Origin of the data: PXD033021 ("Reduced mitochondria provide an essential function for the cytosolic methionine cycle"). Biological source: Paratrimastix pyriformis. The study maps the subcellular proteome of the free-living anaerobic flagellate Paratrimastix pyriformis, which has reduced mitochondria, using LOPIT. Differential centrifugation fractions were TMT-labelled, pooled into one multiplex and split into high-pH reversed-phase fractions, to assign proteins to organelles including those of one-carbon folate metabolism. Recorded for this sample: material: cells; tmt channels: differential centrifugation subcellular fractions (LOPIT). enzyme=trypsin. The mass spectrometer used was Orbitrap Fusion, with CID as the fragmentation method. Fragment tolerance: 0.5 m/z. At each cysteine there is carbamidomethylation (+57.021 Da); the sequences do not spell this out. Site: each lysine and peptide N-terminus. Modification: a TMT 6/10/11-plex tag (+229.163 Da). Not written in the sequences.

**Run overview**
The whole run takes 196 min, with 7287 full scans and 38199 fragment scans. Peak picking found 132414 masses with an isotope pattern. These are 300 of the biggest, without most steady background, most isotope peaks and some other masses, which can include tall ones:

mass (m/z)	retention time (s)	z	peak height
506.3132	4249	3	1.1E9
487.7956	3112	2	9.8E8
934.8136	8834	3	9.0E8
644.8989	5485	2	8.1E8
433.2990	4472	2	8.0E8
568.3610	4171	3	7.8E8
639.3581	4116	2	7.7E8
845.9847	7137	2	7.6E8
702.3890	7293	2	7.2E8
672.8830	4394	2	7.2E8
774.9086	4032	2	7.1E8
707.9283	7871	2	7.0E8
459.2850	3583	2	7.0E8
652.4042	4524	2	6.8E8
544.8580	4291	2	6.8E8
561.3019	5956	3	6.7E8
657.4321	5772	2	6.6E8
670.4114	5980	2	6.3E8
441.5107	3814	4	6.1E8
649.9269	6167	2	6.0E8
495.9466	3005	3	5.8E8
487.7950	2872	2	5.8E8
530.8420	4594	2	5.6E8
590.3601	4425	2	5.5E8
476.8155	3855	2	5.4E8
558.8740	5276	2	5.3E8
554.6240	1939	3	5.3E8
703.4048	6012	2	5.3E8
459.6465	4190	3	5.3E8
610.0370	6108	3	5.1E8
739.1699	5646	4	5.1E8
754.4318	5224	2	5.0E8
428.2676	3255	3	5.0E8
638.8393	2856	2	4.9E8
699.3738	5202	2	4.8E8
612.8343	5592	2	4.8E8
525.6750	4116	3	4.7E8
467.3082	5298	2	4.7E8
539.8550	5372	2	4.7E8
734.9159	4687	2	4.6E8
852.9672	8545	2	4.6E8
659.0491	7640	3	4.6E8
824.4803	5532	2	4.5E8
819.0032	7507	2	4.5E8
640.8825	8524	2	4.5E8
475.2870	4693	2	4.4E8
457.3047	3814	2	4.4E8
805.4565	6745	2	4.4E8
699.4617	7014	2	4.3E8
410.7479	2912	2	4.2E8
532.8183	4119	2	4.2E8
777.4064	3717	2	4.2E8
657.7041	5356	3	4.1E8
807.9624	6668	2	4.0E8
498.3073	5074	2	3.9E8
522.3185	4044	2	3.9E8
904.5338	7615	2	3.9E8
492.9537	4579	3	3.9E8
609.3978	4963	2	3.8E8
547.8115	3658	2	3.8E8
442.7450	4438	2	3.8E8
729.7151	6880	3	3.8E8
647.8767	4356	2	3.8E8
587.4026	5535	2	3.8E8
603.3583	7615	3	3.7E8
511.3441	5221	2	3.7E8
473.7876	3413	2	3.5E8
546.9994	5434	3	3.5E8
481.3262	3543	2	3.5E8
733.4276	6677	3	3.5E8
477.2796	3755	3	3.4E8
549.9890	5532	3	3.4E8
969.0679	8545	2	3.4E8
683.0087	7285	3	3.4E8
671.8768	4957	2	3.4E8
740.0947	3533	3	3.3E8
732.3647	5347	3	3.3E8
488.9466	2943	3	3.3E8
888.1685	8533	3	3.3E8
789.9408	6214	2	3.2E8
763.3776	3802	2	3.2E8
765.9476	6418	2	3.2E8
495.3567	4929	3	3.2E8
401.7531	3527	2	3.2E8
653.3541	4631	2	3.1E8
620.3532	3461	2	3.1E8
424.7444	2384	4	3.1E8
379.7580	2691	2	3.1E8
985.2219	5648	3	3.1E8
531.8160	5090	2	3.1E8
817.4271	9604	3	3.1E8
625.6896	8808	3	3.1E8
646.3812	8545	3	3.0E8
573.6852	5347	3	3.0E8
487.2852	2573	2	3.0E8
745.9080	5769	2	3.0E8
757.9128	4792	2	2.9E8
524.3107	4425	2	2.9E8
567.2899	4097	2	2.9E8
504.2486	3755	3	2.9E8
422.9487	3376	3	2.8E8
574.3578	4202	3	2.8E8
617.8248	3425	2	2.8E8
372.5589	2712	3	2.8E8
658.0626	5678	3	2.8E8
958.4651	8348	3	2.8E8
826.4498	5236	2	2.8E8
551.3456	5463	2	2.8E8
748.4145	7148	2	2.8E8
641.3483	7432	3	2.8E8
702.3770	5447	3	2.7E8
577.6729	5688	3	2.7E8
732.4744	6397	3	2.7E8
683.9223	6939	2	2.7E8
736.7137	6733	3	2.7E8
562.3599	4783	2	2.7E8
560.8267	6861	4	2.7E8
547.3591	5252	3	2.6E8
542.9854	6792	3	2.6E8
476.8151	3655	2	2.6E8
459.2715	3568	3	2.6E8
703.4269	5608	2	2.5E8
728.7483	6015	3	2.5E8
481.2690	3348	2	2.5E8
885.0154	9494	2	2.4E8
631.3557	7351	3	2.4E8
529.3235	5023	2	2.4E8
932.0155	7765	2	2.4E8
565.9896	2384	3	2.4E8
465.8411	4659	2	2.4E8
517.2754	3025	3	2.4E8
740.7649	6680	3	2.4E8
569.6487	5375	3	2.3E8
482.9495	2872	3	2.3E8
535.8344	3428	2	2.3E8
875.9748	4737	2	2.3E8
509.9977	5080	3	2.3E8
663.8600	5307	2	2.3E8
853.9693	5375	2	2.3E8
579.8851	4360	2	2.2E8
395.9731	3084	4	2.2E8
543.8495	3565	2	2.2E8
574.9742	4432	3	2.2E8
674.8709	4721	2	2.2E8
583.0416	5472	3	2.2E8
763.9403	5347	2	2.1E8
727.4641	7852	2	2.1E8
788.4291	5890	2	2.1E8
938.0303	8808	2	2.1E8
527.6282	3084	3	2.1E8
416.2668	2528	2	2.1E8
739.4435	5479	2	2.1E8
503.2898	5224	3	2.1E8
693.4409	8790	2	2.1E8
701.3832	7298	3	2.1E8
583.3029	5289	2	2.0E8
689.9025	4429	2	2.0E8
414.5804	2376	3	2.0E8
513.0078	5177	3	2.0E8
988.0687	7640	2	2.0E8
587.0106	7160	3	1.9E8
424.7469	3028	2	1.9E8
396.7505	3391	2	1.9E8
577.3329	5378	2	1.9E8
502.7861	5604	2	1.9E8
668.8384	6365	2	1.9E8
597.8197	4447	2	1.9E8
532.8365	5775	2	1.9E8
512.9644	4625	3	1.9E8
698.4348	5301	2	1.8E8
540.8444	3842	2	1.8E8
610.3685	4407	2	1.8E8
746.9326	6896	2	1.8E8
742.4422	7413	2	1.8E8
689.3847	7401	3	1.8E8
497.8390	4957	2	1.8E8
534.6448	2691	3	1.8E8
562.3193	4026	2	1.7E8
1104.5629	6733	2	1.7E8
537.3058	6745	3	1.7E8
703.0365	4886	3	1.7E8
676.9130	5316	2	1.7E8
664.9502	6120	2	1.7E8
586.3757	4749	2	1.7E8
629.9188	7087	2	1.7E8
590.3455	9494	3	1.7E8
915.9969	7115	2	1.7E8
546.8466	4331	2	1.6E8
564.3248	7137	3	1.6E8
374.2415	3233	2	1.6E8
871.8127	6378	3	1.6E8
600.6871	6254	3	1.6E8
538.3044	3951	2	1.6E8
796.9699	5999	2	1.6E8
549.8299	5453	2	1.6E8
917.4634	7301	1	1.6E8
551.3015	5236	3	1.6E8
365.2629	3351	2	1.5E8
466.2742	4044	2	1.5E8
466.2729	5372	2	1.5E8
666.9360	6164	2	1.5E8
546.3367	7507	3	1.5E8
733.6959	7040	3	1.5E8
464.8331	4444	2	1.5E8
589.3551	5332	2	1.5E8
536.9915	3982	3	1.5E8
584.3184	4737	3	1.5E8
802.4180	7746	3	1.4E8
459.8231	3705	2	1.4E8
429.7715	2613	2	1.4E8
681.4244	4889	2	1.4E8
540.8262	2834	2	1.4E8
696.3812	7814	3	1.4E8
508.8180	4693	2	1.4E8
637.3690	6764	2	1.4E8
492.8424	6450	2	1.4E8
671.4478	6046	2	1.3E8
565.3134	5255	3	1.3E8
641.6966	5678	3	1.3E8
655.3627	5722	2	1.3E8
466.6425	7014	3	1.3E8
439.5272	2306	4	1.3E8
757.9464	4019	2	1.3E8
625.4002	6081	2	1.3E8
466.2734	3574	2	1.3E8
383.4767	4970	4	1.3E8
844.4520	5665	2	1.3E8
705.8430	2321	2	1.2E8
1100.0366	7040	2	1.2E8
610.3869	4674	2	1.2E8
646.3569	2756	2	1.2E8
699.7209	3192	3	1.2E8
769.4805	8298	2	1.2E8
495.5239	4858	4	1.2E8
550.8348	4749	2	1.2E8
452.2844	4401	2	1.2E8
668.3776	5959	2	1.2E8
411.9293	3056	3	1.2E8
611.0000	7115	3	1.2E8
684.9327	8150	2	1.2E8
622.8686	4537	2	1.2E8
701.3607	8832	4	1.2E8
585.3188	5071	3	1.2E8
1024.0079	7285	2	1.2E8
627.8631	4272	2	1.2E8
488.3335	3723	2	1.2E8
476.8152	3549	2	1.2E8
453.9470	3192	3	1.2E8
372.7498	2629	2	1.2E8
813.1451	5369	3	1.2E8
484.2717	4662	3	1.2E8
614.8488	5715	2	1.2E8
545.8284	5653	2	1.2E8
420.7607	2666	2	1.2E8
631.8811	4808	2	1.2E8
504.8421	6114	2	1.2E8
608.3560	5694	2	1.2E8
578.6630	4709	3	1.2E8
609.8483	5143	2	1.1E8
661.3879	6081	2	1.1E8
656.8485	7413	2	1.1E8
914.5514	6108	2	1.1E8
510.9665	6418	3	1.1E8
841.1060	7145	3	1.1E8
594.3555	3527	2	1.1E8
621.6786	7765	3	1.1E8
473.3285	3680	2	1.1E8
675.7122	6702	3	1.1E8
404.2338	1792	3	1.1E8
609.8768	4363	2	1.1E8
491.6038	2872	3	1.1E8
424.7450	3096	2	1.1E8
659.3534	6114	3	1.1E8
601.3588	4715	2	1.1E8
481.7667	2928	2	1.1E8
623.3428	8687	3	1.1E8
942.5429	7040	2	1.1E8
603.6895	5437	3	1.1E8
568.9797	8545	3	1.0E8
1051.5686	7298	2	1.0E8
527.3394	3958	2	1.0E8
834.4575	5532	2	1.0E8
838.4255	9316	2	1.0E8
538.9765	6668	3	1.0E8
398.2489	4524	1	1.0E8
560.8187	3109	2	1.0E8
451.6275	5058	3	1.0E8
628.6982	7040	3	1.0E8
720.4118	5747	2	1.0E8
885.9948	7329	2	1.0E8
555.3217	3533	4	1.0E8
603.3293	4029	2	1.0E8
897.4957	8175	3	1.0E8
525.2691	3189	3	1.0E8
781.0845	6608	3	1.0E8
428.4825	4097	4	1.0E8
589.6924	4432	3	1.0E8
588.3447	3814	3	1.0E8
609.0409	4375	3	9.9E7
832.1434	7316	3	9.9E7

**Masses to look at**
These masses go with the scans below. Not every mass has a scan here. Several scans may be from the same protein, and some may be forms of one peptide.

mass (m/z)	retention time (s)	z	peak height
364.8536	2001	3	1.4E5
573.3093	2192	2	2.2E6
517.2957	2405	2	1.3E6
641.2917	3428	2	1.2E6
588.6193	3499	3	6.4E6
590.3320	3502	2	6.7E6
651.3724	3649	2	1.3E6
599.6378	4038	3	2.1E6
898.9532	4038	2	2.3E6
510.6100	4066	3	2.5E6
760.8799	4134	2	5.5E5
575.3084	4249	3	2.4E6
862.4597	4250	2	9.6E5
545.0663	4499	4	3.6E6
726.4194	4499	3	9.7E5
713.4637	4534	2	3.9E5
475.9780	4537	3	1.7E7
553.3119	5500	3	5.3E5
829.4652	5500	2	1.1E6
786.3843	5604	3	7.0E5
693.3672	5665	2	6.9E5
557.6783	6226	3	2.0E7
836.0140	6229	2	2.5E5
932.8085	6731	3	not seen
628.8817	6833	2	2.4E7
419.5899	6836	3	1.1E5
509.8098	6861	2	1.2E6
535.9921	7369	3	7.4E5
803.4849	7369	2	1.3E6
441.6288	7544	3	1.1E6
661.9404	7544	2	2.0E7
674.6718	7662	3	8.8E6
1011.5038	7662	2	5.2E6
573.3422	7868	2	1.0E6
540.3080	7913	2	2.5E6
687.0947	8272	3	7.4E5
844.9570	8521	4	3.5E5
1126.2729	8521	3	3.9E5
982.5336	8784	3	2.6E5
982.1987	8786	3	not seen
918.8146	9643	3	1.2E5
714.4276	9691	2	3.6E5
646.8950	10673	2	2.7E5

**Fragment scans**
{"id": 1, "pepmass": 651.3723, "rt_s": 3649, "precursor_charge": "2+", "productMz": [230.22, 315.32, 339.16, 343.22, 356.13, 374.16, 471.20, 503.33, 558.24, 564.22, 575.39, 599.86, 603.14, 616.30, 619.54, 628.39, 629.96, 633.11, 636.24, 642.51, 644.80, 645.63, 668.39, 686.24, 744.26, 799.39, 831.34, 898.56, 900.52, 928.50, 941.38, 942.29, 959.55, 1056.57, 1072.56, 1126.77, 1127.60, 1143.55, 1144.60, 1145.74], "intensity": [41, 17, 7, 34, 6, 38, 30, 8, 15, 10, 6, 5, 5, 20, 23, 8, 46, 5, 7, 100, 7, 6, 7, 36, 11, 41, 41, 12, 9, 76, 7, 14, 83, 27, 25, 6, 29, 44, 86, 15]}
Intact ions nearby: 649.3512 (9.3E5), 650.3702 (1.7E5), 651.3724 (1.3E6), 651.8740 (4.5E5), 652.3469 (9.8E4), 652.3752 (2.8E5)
Peak identities: a1 (315.32), b1 (343.22), y3-H2O (356.13), y3 (374.16), b2 (471.20), y4 (503.33), b3 (558.24), y5 (616.30), parent-H2O^2 (642.51), b4-H2O (668.39), b4 (686.24), y6 (744.26), b5 (799.39), y7 (831.34), a6 (900.52), b6 (928.50), y8-H2O (941.38), y8 (959.55), b7 (1056.57), b8 (1127.60)
Candidate: LQSQLEQAR
How sure: 0.99
Lower-ranked matches: none found

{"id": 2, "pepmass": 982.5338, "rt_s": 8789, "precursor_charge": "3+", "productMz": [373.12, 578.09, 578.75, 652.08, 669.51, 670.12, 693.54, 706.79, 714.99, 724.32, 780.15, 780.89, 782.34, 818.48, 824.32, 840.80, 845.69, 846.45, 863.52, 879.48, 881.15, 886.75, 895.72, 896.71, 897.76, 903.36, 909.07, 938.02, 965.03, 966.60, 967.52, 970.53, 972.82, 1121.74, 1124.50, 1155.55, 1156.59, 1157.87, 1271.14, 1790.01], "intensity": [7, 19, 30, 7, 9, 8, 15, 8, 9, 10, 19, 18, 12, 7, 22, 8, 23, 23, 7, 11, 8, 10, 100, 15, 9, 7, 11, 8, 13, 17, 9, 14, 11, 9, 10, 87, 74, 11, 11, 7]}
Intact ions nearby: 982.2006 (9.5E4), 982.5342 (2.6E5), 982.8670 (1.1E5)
Peak identities: y10^2 (578.75), b12^2 (652.08), b5 (669.51), y12^2 (693.54), b14-H2O^2 (714.99), b14^2 (724.32), b15^2 (780.89), b7 (879.48), b17-H2O^2 (886.75), b17^2 (895.72), b8 (966.60), b8 iso1 (967.52), y10 (1155.55), y10 iso1 (1156.59), b17 (1790.01)
Candidate: ALLAAPLSPPAASGIMVPPDPDAPQYR with an M+1 precursor
How sure: 0.60
Lower-ranked matches: none of these 0.40

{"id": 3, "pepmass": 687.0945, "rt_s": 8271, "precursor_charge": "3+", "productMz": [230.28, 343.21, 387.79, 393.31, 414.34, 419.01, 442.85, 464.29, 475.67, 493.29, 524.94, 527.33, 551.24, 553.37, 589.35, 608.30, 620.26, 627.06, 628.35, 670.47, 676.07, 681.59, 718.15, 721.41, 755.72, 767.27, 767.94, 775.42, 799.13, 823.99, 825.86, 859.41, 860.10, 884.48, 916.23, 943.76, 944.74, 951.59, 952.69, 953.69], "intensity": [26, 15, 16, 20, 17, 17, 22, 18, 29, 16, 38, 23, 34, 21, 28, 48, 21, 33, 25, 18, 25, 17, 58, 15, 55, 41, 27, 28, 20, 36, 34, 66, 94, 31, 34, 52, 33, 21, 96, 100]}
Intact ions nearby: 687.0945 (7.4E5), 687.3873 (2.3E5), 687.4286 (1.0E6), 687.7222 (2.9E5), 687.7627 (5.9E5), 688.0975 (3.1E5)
Peak identities: none
Candidate: not identified

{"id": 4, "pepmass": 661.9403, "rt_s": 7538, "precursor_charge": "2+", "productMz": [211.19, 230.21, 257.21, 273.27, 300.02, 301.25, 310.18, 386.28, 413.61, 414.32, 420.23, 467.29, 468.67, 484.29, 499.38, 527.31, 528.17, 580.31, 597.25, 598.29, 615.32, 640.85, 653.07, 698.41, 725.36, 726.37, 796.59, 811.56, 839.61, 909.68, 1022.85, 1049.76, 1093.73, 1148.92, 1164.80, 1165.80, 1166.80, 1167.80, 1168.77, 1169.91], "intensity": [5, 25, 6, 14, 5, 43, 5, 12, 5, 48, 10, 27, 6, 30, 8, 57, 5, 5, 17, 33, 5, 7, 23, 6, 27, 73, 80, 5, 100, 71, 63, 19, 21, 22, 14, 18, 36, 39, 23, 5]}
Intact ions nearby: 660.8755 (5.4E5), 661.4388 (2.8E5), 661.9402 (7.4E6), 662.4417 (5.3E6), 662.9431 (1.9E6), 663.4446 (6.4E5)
Peak identities: y2-NH3 (257.21), a1 (273.27), b1 (301.25), a2 (386.28), b2 (414.32), y4-NH3 (467.29), y4 (484.29), a3 (499.38), b3 (527.31), b3 iso1 (528.17), y5 (597.25), b4 (598.29), parent-H2O^2 (653.07), a5 (698.41), y6 (725.36), b5 (726.37), y7 (796.59), a6 (811.56), b6 (839.61), y8 (909.68), y9 (1022.85), b8 (1049.76), b9 (1148.92)
Candidate: ALLAQLPLVR
How sure: 0.99
Lower-ranked matches: none found

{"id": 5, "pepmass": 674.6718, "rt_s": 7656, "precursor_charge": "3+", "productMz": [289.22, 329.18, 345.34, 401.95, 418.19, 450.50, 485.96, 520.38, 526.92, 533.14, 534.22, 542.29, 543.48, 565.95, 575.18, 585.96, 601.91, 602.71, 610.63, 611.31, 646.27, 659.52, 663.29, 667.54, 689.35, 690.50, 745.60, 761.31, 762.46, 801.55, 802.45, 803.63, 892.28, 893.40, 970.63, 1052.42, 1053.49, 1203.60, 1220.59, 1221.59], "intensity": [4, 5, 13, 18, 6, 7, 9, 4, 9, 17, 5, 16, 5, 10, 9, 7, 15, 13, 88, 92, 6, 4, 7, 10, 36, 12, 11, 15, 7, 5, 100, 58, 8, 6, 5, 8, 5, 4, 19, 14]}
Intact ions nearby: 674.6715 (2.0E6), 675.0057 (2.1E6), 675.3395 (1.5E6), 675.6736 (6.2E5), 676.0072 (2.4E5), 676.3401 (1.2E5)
Peak identities: y2 (289.22), b4^2 (345.34), b5^2 (401.95), y3 (418.19), b7^2 (485.96), y8^2 (526.92), y4 (533.14), y4 iso1 (534.22), b3 (542.29), b3 iso1 (543.48), b8^2 (565.95), y10-H2O^2 (601.91), y10^2 (610.63), y5 (646.27), y11^2 (667.54), b4 (689.35), b4 iso1 (690.50), b11^2 (745.60), y6 (761.31), y6 iso1 (762.46), b5 (802.45), b5 iso1 (803.63), y7 (892.28), b7 (970.63), y8 (1052.42), y8 iso1 (1053.49), y10 (1220.59), y10 iso1 (1221.59)
Candidate: AQIFLPACMDLDENR
How sure: 0.99
Lower-ranked matches: none found

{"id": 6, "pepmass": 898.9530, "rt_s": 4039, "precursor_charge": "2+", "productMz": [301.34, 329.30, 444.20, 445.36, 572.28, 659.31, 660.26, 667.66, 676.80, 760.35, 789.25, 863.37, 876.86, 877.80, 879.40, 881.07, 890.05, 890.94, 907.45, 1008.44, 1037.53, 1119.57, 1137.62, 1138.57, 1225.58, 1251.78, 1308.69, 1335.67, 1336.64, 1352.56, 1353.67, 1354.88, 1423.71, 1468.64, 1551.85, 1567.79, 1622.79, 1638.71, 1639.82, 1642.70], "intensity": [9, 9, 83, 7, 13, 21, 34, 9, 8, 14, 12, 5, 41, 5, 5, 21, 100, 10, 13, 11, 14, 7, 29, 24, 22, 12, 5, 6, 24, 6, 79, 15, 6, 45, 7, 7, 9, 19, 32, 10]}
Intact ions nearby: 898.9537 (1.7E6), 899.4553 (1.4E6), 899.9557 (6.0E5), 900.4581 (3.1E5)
Peak identities: a1 (301.34), b1 (329.30), b2 (444.20), b3 (572.28), b4 (659.31), y6 (660.26), b5 (760.35), y7 (789.25), a6 (879.40), parent-H2O^2 (890.05), b6 (907.45), b7 (1008.44), y9 (1037.53), b8-H2O (1119.57), b8 (1137.62), y11 (1225.58), y12-NH3 (1336.64), b10 (1352.56), y12 (1353.67), b11 (1423.71), y13 (1468.64), b12 (1551.85), b13 (1622.79)
Candidate: VDQSTFTENTAQAR
How sure: 0.99
Lower-ranked matches: none found

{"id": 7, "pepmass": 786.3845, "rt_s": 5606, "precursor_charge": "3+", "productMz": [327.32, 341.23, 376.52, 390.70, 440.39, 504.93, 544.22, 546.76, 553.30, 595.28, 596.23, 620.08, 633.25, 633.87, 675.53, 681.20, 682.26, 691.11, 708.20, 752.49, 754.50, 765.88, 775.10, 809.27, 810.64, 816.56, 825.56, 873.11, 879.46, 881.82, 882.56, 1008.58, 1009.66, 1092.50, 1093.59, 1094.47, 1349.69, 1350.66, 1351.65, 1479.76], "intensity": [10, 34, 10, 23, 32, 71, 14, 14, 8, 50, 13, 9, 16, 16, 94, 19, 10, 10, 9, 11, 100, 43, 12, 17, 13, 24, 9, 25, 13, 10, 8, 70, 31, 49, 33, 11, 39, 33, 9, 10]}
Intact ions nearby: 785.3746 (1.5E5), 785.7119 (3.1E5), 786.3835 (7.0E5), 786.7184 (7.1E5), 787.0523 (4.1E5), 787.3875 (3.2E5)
Peak identities: b4^2 (341.23), b5^2 (390.70), b6^2 (440.39), b7^2 (504.93), b3 (544.22), y8^2 (546.76), b8^2 (553.30), y4 (595.28), y4 iso1 (596.23), b9^2 (633.25), y10^2 (675.53), b4 (681.20), b4 iso1 (682.26), y5 (708.20), a5 (752.49), b11-H2O^2 (765.88), b11^2 (775.10), y6 (809.27), b12-H2O^2 (816.56), b12^2 (825.56), b13-H2O^2 (873.11), b6 (879.46), b13^2 (881.82), b7 (1008.58), b7 iso1 (1009.66), y8 (1092.50), y8 iso1 (1093.59), y10 (1349.69), y10 iso1 (1350.66)
Candidate: QGEHVVEPCPWTLPCYR
How sure: 0.99
Lower-ranked matches: none found

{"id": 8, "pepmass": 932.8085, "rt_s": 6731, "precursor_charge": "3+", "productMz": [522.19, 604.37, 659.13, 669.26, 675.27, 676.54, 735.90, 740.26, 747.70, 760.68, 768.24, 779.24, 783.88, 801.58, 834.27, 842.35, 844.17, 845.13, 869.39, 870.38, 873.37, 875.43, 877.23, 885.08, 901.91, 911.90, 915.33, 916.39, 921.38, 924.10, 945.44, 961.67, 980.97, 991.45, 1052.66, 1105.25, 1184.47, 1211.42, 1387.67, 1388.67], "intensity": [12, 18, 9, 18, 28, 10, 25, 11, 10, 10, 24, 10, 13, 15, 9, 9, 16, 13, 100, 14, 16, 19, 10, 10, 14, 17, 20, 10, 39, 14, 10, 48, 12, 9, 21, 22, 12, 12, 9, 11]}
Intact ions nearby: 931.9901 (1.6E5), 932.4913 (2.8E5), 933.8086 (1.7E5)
Peak identities: y3 (604.37), y4 (675.27), b13-H2O^2 (735.90), b14-H2O^2 (801.58), y6 (875.43), y7-NH3 (945.44), b17^2 (961.67), b8 (991.45), b19-H2O^2 (1052.66), b22^2 (1211.42), b12 (1387.67)
Candidate: GGAVCMEGPVSLTMSQSSIANNK
How sure: 0.60
Lower-ranked matches: none of these 0.40

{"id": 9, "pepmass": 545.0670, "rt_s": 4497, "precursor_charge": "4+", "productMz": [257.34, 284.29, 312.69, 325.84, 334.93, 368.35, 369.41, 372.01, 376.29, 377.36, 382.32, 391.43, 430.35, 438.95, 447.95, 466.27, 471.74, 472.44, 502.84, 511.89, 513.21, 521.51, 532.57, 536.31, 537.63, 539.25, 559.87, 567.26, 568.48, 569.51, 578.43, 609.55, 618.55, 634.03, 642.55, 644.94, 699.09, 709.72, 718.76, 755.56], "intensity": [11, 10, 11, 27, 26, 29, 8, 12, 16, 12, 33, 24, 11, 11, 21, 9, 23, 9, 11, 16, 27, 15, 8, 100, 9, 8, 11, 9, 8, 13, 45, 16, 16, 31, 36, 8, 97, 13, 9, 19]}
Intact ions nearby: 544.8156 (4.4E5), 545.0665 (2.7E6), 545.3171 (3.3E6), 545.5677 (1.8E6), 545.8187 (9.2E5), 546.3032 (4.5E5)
Peak identities: y2^2 (257.34), b3^2 (284.29), b4^2 (334.93), y1 (376.29), b5^2 (391.43), b2 (430.35), b6^2 (447.95), b7^2 (511.89), y2 (513.21), y7^2 (521.51), a3 (539.25), b3 (567.26), y8^2 (578.43), b9-H2O^2 (609.55), b9^2 (618.55), y9^2 (642.55), y10^2 (699.09), b11^2 (718.76), y11^2 (755.56)
Candidate: TVHTILQNVAETQHK
How sure: 0.99
Lower-ranked matches: none found

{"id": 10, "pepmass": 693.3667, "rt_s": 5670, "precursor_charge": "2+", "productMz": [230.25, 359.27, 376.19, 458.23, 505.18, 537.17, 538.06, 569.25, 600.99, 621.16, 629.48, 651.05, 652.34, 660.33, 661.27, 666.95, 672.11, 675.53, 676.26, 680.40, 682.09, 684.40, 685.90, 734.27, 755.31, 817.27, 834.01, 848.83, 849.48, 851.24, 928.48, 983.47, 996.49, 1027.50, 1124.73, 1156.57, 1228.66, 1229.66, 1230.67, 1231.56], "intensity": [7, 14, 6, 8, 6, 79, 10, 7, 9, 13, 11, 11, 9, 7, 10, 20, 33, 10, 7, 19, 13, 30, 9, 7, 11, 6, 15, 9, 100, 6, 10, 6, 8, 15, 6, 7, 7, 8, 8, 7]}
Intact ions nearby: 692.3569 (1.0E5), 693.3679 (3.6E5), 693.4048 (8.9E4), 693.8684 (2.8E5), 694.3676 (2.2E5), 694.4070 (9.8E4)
Peak identities: b1 (359.27), b2 (458.23), y8-H2O^2 (505.18), y4 (537.17), y4 iso1 (538.06), y5 (652.34), parent-H2O^2 (684.40), b5 (849.48), y7 (928.48), b6 (996.49), y8 (1027.50), b7 (1124.73)
Candidate: EVYLDFQSR
How sure: 0.99
Lower-ranked matches: none found

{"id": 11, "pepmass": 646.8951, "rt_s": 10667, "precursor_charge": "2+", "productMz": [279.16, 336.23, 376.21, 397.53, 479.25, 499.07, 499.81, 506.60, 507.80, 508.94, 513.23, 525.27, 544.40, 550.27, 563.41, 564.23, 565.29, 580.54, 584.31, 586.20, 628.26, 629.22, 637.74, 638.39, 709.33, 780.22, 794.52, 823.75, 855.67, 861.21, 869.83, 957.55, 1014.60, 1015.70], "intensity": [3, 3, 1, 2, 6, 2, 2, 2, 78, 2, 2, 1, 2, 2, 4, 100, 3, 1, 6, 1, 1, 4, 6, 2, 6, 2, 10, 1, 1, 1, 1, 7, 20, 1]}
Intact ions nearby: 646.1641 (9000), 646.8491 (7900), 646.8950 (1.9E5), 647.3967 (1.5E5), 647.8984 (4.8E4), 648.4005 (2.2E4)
Peak identities: y2 (279.16), y3 (336.23), b4 (584.31), parent-H2O^2 (637.74), y6 (709.33), b6 (794.52), b7 (957.55), b8 (1014.60), b8 iso1 (1015.70)
Candidate: VIAAPLYGLF
How sure: 0.99
Lower-ranked matches: none found

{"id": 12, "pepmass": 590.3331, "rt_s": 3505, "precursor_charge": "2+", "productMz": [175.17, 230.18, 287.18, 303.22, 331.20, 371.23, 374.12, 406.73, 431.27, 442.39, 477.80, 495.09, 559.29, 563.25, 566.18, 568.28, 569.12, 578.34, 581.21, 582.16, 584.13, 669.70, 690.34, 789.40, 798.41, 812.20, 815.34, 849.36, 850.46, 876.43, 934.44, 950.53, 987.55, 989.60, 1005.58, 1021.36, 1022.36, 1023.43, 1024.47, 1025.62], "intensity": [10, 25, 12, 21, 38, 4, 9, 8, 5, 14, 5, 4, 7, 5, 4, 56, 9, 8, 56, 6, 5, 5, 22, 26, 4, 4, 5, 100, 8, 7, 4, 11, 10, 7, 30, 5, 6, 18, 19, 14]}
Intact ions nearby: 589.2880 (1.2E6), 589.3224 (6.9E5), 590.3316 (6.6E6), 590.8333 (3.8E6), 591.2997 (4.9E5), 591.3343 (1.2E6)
Peak identities: y1 (175.17), y2-NH3 (287.18), a1 (303.22), b1 (331.20), y3-NH3 (374.12), a3 (563.25), parent-H2O^2 (581.21), b4 (690.34), b5 (789.40), y7 (849.36), y7 iso1 (850.46), b6 (876.43), b7-H2O (987.55), b7 (1005.58)
Candidate: TPYVVSER
How sure: 0.80
Lower-ranked matches: none of these 0.20

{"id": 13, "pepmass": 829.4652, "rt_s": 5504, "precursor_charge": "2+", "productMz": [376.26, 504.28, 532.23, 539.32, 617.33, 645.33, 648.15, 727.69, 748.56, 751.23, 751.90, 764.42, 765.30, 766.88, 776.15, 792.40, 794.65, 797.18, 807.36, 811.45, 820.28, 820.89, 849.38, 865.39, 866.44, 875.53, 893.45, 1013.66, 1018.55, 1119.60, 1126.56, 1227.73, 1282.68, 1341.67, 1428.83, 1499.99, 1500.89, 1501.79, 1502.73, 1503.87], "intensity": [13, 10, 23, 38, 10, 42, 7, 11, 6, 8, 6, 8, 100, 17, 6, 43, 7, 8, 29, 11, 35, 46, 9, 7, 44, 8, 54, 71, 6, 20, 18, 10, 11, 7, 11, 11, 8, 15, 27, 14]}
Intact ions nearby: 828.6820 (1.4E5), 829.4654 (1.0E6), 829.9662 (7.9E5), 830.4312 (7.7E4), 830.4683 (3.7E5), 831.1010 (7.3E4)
Peak identities: y1 (376.26), a3 (504.28), b3 (532.23), y2 (539.32), a4 (617.33), b4 (645.33), a5 (764.42), y4 (765.30), b5 (792.40), parent-H2O^2 (820.89), y5-NH3 (849.38), a6 (865.39), y5 (866.44), b6-H2O (875.53), b6 (893.45), y6 (1013.66), b8 (1119.60), y7 (1126.56), y8 (1227.73), b9 (1282.68), y9 (1341.67)
Candidate: SNTIFTPEYK
How sure: 0.99
Lower-ranked matches: none found

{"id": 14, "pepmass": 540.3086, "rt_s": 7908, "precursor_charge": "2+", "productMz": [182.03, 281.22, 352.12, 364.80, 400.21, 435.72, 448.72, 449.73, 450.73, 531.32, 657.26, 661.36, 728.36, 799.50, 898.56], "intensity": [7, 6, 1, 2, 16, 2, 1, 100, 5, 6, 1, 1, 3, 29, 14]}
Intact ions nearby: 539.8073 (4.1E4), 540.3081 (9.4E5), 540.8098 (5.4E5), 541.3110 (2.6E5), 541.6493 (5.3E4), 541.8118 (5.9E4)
Peak identities: y1 (182.03), y2 (281.22), y3 (352.12), parent-H2O^2 (531.32), b3 (657.26), b4 (728.36), b5 (799.50), b6 (898.56)
Candidate: LQWAAVY
How sure: 0.99
Lower-ranked matches: none found

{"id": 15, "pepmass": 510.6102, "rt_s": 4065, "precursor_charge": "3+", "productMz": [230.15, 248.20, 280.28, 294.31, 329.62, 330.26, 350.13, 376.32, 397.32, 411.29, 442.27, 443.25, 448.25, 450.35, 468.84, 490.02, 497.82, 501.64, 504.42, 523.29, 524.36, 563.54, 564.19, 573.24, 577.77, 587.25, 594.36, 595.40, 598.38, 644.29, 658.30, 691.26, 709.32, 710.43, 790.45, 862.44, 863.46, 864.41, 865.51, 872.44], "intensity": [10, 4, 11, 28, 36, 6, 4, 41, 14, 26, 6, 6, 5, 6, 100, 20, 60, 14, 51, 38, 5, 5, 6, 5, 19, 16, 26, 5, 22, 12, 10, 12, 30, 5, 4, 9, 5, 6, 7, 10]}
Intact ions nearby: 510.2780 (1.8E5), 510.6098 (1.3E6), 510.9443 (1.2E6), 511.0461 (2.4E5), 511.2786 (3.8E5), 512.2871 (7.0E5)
Peak identities: b3^2 (294.31), b4^2 (329.62), y1 (376.32), b5^2 (411.29), b2 (450.35), b6^2 (468.84), b7^2 (504.42), y2 (523.29), y2 iso1 (524.36), b8^2 (577.77), b3 (587.25), y3 (594.36), y3 iso1 (595.40), b4 (658.30), y4 (709.32), y4 iso1 (710.43), y5 (872.44)
Candidate: YGHAYDAFK
How sure: 0.99
Lower-ranked matches: none found

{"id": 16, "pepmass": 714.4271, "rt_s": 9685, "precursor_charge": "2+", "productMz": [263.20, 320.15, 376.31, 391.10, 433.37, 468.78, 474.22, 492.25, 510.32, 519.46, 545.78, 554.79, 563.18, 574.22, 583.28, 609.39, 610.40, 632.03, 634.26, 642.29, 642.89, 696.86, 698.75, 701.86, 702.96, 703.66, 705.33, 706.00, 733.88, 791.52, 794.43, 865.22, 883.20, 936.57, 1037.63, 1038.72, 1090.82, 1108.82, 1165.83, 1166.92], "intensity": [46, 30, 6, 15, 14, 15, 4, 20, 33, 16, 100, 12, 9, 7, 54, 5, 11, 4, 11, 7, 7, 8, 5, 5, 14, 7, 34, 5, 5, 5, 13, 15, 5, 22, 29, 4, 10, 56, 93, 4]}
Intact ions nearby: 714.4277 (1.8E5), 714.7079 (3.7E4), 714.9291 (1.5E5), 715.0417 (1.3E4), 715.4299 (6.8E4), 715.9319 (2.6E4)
Peak identities: y2 (263.20), y3 (320.15), y4 (391.10), y5-H2O (474.22), y5 (492.25), y6 (563.18), b4 (610.40), y7 (634.26), b6 (794.43), b8 (936.57), b9 (1037.63), b9 iso1 (1038.72), b10-H2O (1090.82), b10 (1108.82), b11 (1165.83), b11 iso1 (1166.92)
Candidate: VLPAIAAATAGPF
How sure: 0.99
Lower-ranked matches: none found

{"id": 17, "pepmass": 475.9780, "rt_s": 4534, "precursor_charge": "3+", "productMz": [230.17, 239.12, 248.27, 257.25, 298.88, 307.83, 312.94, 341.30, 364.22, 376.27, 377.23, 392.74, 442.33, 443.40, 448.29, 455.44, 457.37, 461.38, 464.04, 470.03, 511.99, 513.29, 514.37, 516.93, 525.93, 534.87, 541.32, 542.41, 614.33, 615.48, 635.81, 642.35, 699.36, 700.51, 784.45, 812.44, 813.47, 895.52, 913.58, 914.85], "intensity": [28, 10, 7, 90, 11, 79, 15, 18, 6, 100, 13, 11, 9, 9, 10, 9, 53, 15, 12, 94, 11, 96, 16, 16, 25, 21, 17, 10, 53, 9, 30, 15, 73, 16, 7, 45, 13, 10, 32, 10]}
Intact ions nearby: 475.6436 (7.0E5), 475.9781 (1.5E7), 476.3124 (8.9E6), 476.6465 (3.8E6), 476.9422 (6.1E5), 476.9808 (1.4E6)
Peak identities: y2-H2O^2 (248.27), y2^2 (257.25), y3^2 (307.83), b5-H2O^2 (341.30), y4^2 (364.22), y1 (376.27), y1 iso1 (377.23), y5^2 (392.74), b2 (442.33), y6^2 (443.40), b7-H2O^2 (448.29), b7^2 (457.37), parent-H2O^3 (470.03), y2 (513.29), y2 iso1 (514.37), b8-H2O^2 (516.93), b8^2 (525.93), b3 (541.32), y3 (614.33), y3 iso1 (615.48), b4 (642.35), b5 (699.36), b5 iso1 (700.51), y5 (784.45), b6 (812.44), b6 iso1 (813.47), b7-H2O (895.52), b7 (913.58)
Candidate: IVVTGITHK
How sure: 0.99
Lower-ranked matches: none found

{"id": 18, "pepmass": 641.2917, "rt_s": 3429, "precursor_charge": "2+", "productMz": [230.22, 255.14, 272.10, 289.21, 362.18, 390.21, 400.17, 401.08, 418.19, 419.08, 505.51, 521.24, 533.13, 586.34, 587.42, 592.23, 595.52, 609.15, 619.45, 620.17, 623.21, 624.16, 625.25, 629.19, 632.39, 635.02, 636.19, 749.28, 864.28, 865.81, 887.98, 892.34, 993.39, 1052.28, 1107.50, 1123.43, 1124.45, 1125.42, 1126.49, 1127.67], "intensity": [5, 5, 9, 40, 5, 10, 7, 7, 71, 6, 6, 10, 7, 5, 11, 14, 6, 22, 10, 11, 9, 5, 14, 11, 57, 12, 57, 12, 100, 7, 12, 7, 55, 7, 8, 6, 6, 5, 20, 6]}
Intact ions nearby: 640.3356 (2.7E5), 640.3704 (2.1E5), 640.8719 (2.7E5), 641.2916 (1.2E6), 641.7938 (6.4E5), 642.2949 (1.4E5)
Compared with scan 5, the neutral mass is about 740.42 Da lighter. Shared peaks include that scan's y2, y3, y4 and y7.
Peak identities: y2-NH3 (272.10), y2 (289.21), a1 (362.18), b1 (390.21), y3-H2O (400.17), y3 (418.19), y3 iso1 (419.08), b2 (521.24), y4 (533.13), y5-NH3 (629.19), parent-H2O^2 (632.39), b3 (636.19), b4 (749.28), b5 (864.28), y7 (892.34), b6 (993.39), b7 (1107.50)
Candidate: CMDLDENR
How sure: 0.99
Lower-ranked matches: none found

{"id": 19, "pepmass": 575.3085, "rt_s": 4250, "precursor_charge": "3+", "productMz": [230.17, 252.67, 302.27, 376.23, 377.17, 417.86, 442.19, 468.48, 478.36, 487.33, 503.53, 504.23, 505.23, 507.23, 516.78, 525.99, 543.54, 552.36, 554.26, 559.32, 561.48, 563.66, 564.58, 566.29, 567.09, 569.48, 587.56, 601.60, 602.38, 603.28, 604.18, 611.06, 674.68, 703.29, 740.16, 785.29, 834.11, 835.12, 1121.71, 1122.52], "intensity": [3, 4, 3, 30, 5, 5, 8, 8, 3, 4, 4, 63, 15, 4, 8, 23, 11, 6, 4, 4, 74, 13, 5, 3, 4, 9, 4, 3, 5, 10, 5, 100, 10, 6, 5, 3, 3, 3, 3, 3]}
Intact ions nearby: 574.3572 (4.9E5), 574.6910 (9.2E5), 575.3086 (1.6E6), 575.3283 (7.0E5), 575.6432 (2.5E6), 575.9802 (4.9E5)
Peak identities: y2^2 (252.67), y3^2 (302.27), y1 (376.23), b1 (377.17), b5^2 (417.86), b6^2 (468.48), y2-NH3 (487.33), y2 (504.23), y2 iso1 (505.23), b7-H2O^2 (516.78), b7^2 (525.99), b8-H2O^2 (552.36), b8^2 (561.48), y8-H2O^2 (566.29), parent-H2O^3 (569.48), y3 (603.28), y3 iso1 (604.18), b9^2 (611.06), b10^2 or y10^2 (674.68), b4 (703.29)
Candidate: M[Oxidation]TPQMTDAVQK
How sure: 0.98
Lower-ranked matches: none found

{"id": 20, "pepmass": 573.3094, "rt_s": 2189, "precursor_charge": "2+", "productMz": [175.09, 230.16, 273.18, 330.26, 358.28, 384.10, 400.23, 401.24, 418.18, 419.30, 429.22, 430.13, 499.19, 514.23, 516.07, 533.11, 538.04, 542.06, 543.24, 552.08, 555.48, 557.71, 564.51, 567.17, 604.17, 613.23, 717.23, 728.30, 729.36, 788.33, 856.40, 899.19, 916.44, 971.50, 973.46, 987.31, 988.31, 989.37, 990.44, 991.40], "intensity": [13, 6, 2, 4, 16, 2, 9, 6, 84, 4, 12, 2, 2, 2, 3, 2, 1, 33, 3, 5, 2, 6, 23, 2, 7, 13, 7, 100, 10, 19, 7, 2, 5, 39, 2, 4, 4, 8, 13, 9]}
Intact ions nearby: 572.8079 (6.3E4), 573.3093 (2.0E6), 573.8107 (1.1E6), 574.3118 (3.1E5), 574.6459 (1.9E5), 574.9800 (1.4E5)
Peak identities: y1 (175.09), y2-NH3 (273.18), a1 (330.26), b1 (358.28), y3-H2O (400.23), y3 (418.18), y3 iso1 (419.30), b2 (429.22), b2 iso1 (430.13), a3 (514.23), y4-NH3 (516.07), y4 (533.11), parent-H2O^2 (564.51), y5 (604.17), b4 (613.23), y6 (717.23), b5 (728.30), b5 iso1 (729.36), y7 (788.33), b6 (856.40), b7 (971.50)
Candidate: QAIADQDR
How sure: 0.99
Lower-ranked matches: none found

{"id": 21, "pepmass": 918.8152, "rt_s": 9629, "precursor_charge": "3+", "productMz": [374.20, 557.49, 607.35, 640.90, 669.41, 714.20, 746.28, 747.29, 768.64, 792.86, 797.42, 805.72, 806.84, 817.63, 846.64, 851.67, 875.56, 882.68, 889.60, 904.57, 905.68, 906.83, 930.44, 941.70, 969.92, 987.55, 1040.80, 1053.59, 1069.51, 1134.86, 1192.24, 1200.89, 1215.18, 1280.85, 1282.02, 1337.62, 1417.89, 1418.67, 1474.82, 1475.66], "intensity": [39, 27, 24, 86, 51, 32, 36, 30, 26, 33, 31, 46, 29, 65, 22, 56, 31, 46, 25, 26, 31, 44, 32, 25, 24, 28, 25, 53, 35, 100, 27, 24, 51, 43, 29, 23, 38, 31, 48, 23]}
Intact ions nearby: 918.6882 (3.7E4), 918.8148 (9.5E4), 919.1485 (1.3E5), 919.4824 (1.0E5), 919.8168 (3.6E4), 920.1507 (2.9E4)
Peak identities: y3 (374.20), y12^2 (640.90), y13^2 (669.41), y6 (746.28), b6 (768.64), y7 (817.63), y16^2 (851.67), y8 (930.44), b18^2 (969.92), b9 (1053.59), b20^2 (1069.51), b21^2 (1134.86), b10 (1200.89), y12 (1280.85), y12 iso1 (1282.02), y13 (1337.62), b12 (1417.89), b13 (1474.82), b13 iso1 (1475.66)
Candidate: LAPGAEGLDFGCGPGPVLAQMLAQR
How sure: 0.90
Lower-ranked matches: none found

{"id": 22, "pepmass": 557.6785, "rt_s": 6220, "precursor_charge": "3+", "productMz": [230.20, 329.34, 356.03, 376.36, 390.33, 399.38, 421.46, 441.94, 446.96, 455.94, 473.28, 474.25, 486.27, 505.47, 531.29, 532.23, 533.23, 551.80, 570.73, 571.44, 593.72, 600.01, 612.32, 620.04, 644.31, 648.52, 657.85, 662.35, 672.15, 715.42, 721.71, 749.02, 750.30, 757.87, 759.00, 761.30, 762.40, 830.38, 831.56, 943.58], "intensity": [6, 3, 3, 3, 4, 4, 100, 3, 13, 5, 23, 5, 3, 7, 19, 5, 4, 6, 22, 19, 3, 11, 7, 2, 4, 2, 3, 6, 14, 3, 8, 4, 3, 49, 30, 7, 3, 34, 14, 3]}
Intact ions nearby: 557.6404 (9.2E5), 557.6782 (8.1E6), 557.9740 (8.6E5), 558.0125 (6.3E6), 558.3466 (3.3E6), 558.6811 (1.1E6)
Peak identities: b1 (329.34), y1 (376.36), y5^2 (421.46), y2 (473.28), y2 iso1 (474.25), b3 (531.29), b3 iso1 (532.23), parent-H2O^3 (551.80), y8^2 (570.73), b9^2 (600.01), b4 (644.31), b10^2 (648.52), y10^2 (672.15), b5 (715.42), b6 (830.38), b6 iso1 (831.56), b7 (943.58)
Candidate: VSDLADLVRPK
How sure: 0.99
Lower-ranked matches: none found

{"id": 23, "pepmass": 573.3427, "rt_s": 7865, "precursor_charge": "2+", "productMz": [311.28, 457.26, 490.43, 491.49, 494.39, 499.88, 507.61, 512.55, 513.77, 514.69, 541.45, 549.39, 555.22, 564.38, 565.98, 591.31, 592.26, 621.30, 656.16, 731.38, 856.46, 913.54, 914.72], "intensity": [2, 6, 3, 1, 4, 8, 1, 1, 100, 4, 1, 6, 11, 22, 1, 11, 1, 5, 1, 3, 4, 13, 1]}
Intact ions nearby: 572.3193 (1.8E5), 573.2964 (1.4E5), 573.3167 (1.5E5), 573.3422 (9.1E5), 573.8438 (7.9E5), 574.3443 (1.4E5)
Peak identities: b2 (490.43), b2 iso1 (491.49), y6 (555.22), parent-H2O^2 (564.38), b3 (591.31), b3 iso1 (592.26), b6 (856.46), b7 (913.54), b7 iso1 (914.72)
Candidate: FLTPPAGIT
How sure: 0.99
Lower-ranked matches: none found

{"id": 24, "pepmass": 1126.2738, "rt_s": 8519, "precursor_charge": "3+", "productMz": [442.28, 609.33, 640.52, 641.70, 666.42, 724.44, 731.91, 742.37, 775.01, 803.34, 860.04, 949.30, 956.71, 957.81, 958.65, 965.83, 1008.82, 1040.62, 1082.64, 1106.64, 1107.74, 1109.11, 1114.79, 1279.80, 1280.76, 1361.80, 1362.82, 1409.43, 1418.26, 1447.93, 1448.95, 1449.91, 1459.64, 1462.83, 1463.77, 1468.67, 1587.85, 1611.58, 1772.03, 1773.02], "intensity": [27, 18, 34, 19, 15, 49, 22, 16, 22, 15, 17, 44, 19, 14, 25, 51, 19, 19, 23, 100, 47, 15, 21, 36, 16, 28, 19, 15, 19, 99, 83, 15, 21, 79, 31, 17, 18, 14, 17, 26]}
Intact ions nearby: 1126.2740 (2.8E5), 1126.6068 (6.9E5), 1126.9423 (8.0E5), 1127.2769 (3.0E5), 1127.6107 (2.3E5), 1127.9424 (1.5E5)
Peak identities: y4 (442.28), b3 (609.33), y13^2 (640.52), y15^2 or y8-H2O (724.44), b12^2 (731.91), y8 (742.37), y16^2 (775.01), y17^2 (803.34), y18^2 (860.04), y20-H2O^2 (949.30), b17-H2O^2 (956.71), b17^2 (965.83), y21^2 (1008.82), b19-H2O^2 (1040.62), b8 (1106.64), b8 iso1 (1107.74), y13 (1279.80), y13 iso1 (1280.76), b11 (1361.80), b11 iso1 (1362.82), y15 (1447.93), y15 iso1 (1448.95), b12 (1462.83), b12 iso1 (1463.77), b28^2 (1468.67), b15 (1772.03)
Candidate: TFMPGETLPSATPVIGTPAPTPELGAATPAVR
How sure: 0.90
Lower-ranked matches: none found

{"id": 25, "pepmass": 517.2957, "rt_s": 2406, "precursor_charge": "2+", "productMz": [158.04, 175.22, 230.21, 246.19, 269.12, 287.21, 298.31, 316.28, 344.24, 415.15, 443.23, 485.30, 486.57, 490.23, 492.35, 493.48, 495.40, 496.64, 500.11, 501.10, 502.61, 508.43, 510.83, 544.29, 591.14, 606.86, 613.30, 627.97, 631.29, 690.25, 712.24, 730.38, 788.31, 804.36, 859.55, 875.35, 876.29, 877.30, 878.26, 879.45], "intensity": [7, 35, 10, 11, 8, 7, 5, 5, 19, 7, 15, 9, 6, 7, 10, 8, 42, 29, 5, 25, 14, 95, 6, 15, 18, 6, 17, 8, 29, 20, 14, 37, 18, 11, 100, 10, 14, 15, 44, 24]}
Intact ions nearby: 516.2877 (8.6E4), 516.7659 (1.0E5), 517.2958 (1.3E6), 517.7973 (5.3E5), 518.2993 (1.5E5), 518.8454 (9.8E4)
Peak identities: y1-NH3 (158.04), y1 (175.22), a1 (316.28), b1 (344.24), a2 (415.15), b2 (443.23), y4 (490.23), parent-H2O^2 (508.43), b3 (544.29), y5 (591.14), b4-H2O (613.30), b4 (631.29), y6 (690.25), b5-H2O (712.24), b5 (730.38), b6 (859.55)
Candidate: NVTSVER
How sure: 0.99
Lower-ranked matches: none found

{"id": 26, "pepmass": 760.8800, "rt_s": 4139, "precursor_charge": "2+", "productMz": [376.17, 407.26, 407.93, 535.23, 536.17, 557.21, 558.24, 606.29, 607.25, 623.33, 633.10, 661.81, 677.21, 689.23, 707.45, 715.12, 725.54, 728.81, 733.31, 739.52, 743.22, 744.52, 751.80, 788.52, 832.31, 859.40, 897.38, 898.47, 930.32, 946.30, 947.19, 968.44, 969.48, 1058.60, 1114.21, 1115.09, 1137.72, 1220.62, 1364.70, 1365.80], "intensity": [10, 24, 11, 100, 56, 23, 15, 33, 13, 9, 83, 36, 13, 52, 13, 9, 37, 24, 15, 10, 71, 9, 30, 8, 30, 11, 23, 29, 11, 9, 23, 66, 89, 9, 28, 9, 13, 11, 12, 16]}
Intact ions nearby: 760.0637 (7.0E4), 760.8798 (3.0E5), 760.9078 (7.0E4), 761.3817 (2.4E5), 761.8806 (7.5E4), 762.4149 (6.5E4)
Peak identities: b4 (689.23), y7 (733.31), parent-H2O^2 (751.80), b5 (788.52), y8 (832.31), b6 (859.40), b7 (930.32), y9 (947.19), b8 (1058.60), y11 (1220.62)
Candidate: ACLDVAAQAGCR
How sure: 0.99
Lower-ranked matches: none found

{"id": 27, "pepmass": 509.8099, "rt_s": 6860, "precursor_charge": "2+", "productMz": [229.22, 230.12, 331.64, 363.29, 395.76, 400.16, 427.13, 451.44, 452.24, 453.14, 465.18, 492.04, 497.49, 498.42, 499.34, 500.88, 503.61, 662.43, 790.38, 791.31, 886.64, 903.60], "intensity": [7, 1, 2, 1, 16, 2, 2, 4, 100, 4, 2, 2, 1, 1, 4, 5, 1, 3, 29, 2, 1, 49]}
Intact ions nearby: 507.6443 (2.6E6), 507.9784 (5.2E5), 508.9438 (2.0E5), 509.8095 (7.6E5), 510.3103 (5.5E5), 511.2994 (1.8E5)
Peak identities: y2 (229.22), b3 (499.34), parent-H2O^2 (500.88), b4 (662.43), b5 (790.38), b5 iso1 (791.31), b6 (903.60)
Candidate: AVVYQLP
How sure: 0.95
Lower-ranked matches: none found

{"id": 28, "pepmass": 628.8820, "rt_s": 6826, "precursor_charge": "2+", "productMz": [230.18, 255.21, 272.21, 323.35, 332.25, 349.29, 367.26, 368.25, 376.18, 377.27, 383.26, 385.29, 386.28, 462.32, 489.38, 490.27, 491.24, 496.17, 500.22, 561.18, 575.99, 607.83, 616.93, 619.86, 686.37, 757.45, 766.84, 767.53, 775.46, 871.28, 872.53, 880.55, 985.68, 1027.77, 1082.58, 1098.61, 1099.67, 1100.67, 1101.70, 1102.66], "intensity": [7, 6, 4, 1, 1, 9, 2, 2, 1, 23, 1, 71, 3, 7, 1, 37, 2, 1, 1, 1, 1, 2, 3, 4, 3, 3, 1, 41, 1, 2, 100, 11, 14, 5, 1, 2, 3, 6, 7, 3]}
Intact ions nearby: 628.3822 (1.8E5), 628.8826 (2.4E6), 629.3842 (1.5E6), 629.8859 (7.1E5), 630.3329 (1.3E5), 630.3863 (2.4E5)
Peak identities: y2-NH3 (255.21), y2 (272.21), a1 (349.29), y3-H2O (367.26), y3-NH3 (368.25), b1 (377.27), y3 (385.29), y3 iso1 (386.28), a2 (462.32), b2 (490.27), b2 iso1 (491.24), parent-H2O^2 (619.86), b4 (686.37), b5 (757.45), y7 (767.53), b6 (872.53), y8 (880.55), b7 (985.68)
Candidate: FIPVADLPR
How sure: 0.99
Lower-ranked matches: none found

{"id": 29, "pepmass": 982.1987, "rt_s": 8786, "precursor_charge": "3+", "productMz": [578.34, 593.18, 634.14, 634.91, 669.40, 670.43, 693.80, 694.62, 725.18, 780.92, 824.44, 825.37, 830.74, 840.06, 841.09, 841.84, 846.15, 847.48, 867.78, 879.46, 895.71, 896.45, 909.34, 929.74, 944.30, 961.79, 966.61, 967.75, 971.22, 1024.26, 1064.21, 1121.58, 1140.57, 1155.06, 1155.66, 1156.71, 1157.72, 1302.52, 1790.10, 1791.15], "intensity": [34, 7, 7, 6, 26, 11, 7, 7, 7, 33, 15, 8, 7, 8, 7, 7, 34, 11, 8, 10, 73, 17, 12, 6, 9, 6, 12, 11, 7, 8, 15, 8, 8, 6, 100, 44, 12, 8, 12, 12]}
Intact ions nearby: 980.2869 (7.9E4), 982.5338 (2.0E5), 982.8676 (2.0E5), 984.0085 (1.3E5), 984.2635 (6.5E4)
Peak identities: y10^2 (578.34), y5 (634.14), b5 (669.40), b5 iso1 (670.43), b15^2 (780.92), b16^2 or y7 (846.15), b7 (879.46), b17^2 (895.71), b18^2 or y8-NH3 (944.30), b8 (966.61), y10 (1155.66), y10 iso1 (1156.71), b12 (1302.52), b17 (1790.10), b17 iso1 (1791.15)
Candidate: ALLAAPLSPPAASGIMVPPDPDAPQYR
How sure: 0.90
Lower-ranked matches: none found

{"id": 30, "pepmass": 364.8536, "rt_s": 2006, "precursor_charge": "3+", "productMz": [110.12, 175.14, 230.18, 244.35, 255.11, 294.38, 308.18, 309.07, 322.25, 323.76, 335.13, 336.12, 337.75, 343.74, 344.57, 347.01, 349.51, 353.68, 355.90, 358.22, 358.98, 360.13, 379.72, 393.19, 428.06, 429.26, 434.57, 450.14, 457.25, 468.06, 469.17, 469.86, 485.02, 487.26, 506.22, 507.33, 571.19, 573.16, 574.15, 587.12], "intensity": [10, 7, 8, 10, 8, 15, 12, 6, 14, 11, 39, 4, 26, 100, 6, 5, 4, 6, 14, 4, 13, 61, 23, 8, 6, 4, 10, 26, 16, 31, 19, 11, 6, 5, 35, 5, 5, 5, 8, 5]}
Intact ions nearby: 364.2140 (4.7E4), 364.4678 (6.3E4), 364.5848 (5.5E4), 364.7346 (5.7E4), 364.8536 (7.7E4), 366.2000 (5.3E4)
Peak identities: none
Candidate: unidentified

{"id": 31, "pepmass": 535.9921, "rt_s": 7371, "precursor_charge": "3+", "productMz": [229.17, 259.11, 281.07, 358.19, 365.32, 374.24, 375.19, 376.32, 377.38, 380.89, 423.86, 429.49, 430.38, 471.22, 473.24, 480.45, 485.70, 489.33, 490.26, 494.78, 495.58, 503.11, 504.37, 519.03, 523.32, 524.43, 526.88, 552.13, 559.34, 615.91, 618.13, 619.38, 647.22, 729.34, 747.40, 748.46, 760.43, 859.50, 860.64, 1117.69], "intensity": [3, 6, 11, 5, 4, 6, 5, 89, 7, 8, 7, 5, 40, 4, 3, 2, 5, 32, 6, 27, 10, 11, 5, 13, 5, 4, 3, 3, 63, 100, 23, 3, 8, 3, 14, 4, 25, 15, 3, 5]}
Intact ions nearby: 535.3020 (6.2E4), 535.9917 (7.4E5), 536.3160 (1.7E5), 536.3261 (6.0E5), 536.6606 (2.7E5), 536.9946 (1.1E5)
Peak identities: a1 (259.11), y1-H2O (358.19), y4^2 (374.24), y1 (376.32), y1 iso1 (377.38), b6^2 (380.89), y5^2 (423.86), b7^2 (430.38), b3-H2O (473.24), y6^2 (480.45), y2 (489.33), y2 iso1 (490.26), b8^2 (494.78), b9^2 (559.34), b10^2 (615.91), b5 (647.22), y4-H2O (729.34), y4 (747.40), y4 iso1 (748.46), b6 (760.43), b7 (859.50), b7 iso1 (860.64), b9 (1117.69)
Candidate: GFGGVLVEELK
How sure: 0.99
Lower-ranked matches: none found

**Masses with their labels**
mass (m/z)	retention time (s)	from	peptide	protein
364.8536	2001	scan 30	unassigned	-
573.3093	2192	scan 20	QAIADQDR	Eukaryotic translation initiation factor 2 subunit alpha (A0ABQ8UTP2)
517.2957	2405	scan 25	NVTSVER	Acyl-CoA synthetase (A0ABQ8UNM6)
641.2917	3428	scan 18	CMDLDENR	Acyl-CoA synthetase (A0ABQ8UNM6)
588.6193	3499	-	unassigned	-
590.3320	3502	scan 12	TPYVVSER (uncertain)	Eukaryotic translation initiation factor 2 subunit alpha (A0ABQ8UTP2), if the peptide is right
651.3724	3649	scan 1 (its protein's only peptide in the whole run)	LQSQLEQAR	D-serine dehydratase (A0ABQ8UX33) (rests on one peptide)
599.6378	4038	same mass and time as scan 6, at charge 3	VDQSTFTENTAQAR	Cadherin-like beta-sandwich-like domain-containing protein (A0ABQ8UBR7)
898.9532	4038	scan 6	VDQSTFTENTAQAR	Cadherin-like beta-sandwich-like domain-containing protein (A0ABQ8UBR7)
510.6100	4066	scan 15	YGHAYDAFK	Eukaryotic translation initiation factor 2 subunit alpha (A0ABQ8UTP2)
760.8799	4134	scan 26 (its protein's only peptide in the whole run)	ACLDVAAQAGCR	Macro domain-containing protein (A0ABQ8UR79) (rests on one peptide)
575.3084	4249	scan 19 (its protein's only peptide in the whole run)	M[Oxidation]TPQMTDAVQK	Uncharacterized protein (A0ABQ8UGT3) (rests on one peptide)
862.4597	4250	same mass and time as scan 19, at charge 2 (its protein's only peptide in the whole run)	M[Oxidation]TPQMTDAVQK	Uncharacterized protein (A0ABQ8UGT3) (rests on one peptide)
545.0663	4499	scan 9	TVHTILQNVAETQHK	Eukaryotic translation initiation factor 2 subunit alpha (A0ABQ8UTP2)
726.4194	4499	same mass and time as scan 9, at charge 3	TVHTILQNVAETQHK	Eukaryotic translation initiation factor 2 subunit alpha (A0ABQ8UTP2)
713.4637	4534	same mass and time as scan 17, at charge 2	IVVTGITHK	Acyl-CoA synthetase (A0ABQ8UNM6)
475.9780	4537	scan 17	IVVTGITHK	Acyl-CoA synthetase (A0ABQ8UNM6)
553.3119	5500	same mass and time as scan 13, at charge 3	SNTIFTPEYK	Acyl-CoA synthetase (A0ABQ8UNM6)
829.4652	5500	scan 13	SNTIFTPEYK	Acyl-CoA synthetase (A0ABQ8UNM6)
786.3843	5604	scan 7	QGEHVVEPCPWTLPCYR	Cell surface protein (A0ABQ8UHX6)
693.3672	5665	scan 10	EVYLDFQSR	Acyl-CoA synthetase (A0ABQ8UNM6)
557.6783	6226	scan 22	VSDLADLVRPK	Acyl-CoA synthetase (A0ABQ8UNM6)
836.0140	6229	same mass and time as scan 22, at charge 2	VSDLADLVRPK	Acyl-CoA synthetase (A0ABQ8UNM6)
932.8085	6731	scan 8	GGAVCMEGPVSLTMSQSSIANNK (uncertain)	Cadherin-like beta-sandwich-like domain-containing protein (A0ABQ8UBR7), if the peptide is right
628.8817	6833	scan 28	FIPVADLPR	Acyl-CoA synthetase (A0ABQ8UNM6)
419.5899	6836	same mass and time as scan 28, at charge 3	FIPVADLPR	Acyl-CoA synthetase (A0ABQ8UNM6)
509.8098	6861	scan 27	AVVYQLP	CNH domain-containing protein (A0ABQ8UPQ9)
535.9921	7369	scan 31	GFGGVLVEELK	Acyl-CoA synthetase (A0ABQ8UNM6)
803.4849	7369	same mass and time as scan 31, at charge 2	GFGGVLVEELK	Acyl-CoA synthetase (A0ABQ8UNM6)
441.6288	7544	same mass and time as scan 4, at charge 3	ALLAQLPLVR	Acyl-CoA synthetase (A0ABQ8UNM6)
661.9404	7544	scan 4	ALLAQLPLVR	Acyl-CoA synthetase (A0ABQ8UNM6)
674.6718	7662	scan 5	AQIFLPACMDLDENR	Acyl-CoA synthetase (A0ABQ8UNM6)
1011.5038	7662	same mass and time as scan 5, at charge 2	AQIFLPACMDLDENR	Acyl-CoA synthetase (A0ABQ8UNM6)
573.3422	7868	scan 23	FLTPPAGIT	Acyl-CoA synthetase (A0ABQ8UNM6)
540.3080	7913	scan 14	LQWAAVY	Acyl-CoA synthetase (A0ABQ8UNM6)
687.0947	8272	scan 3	unassigned	-
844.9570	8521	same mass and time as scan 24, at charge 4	TFMPGETLPSATPVIGTPAPTPELGAATPAVR	CNH domain-containing protein (A0ABQ8UPQ9)
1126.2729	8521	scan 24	TFMPGETLPSATPVIGTPAPTPELGAATPAVR	CNH domain-containing protein (A0ABQ8UPQ9)
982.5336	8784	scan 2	ALLAAPLSPPAASGIMVPPDPDAPQYR with an M+1 precursor (uncertain)	Cell surface protein (A0ABQ8UHX6), if the peptide is right
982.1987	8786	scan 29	ALLAAPLSPPAASGIMVPPDPDAPQYR	Cell surface protein (A0ABQ8UHX6)
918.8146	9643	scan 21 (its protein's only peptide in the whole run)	LAPGAEGLDFGCGPGPVLAQMLAQR	Class I SAM-dependent methyltransferase (A0ABQ8UKG4) (rests on one peptide)
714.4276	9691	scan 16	VLPAIAAATAGPF	Cadherin-like beta-sandwich-like domain-containing protein (A0ABQ8UBR7)
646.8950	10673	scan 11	VIAAPLYGLF	Eukaryotic translation initiation factor 2 subunit alpha (A0ABQ8UTP2)

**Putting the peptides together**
- Scans 4, 5, 10, 13, 14, 17, 18, 22, 23, 25, 28 and 31: 12 peptides of Acyl-CoA synthetase (PAPYR_4350, A0ABQ8UNM6). These scans cover residues 6-14, 55-63, 78-86, 95-101, 104-112, 154-164, 172-196, 221-227, 461-470 and 495-505 of its 818 residues.
- Scans 6 and 16: 2 peptides of Cadherin-like beta-sandwich-like domain-containing protein (PAPYR_7943, A0ABQ8UBR7). These scans cover residues 509-521 and 994-1007 of its 1345 residues. Scan 8 may belong here too.
- Scans 7 and 29: 2 peptides of Cell surface protein (PAPYR_6974, A0ABQ8UHX6). These scans cover residues 441-457 and 550-576 of its 857 residues. Scan 2 may belong here too.
- Scans 9, 11, 15 and 20: 4 peptides of Eukaryotic translation initiation factor 2 subunit alpha (PAPYR_1925, A0ABQ8UTP2). These scans cover residues 108-122, 139-155 and 223-232 of its 348 residues. Scan 12 may belong here too.
- Scans 24 and 27: 2 peptides of CNH domain-containing protein (PAPYR_4452, A0ABQ8UPQ9). These scans cover residues 287-318 and 618-624 of its 624 residues.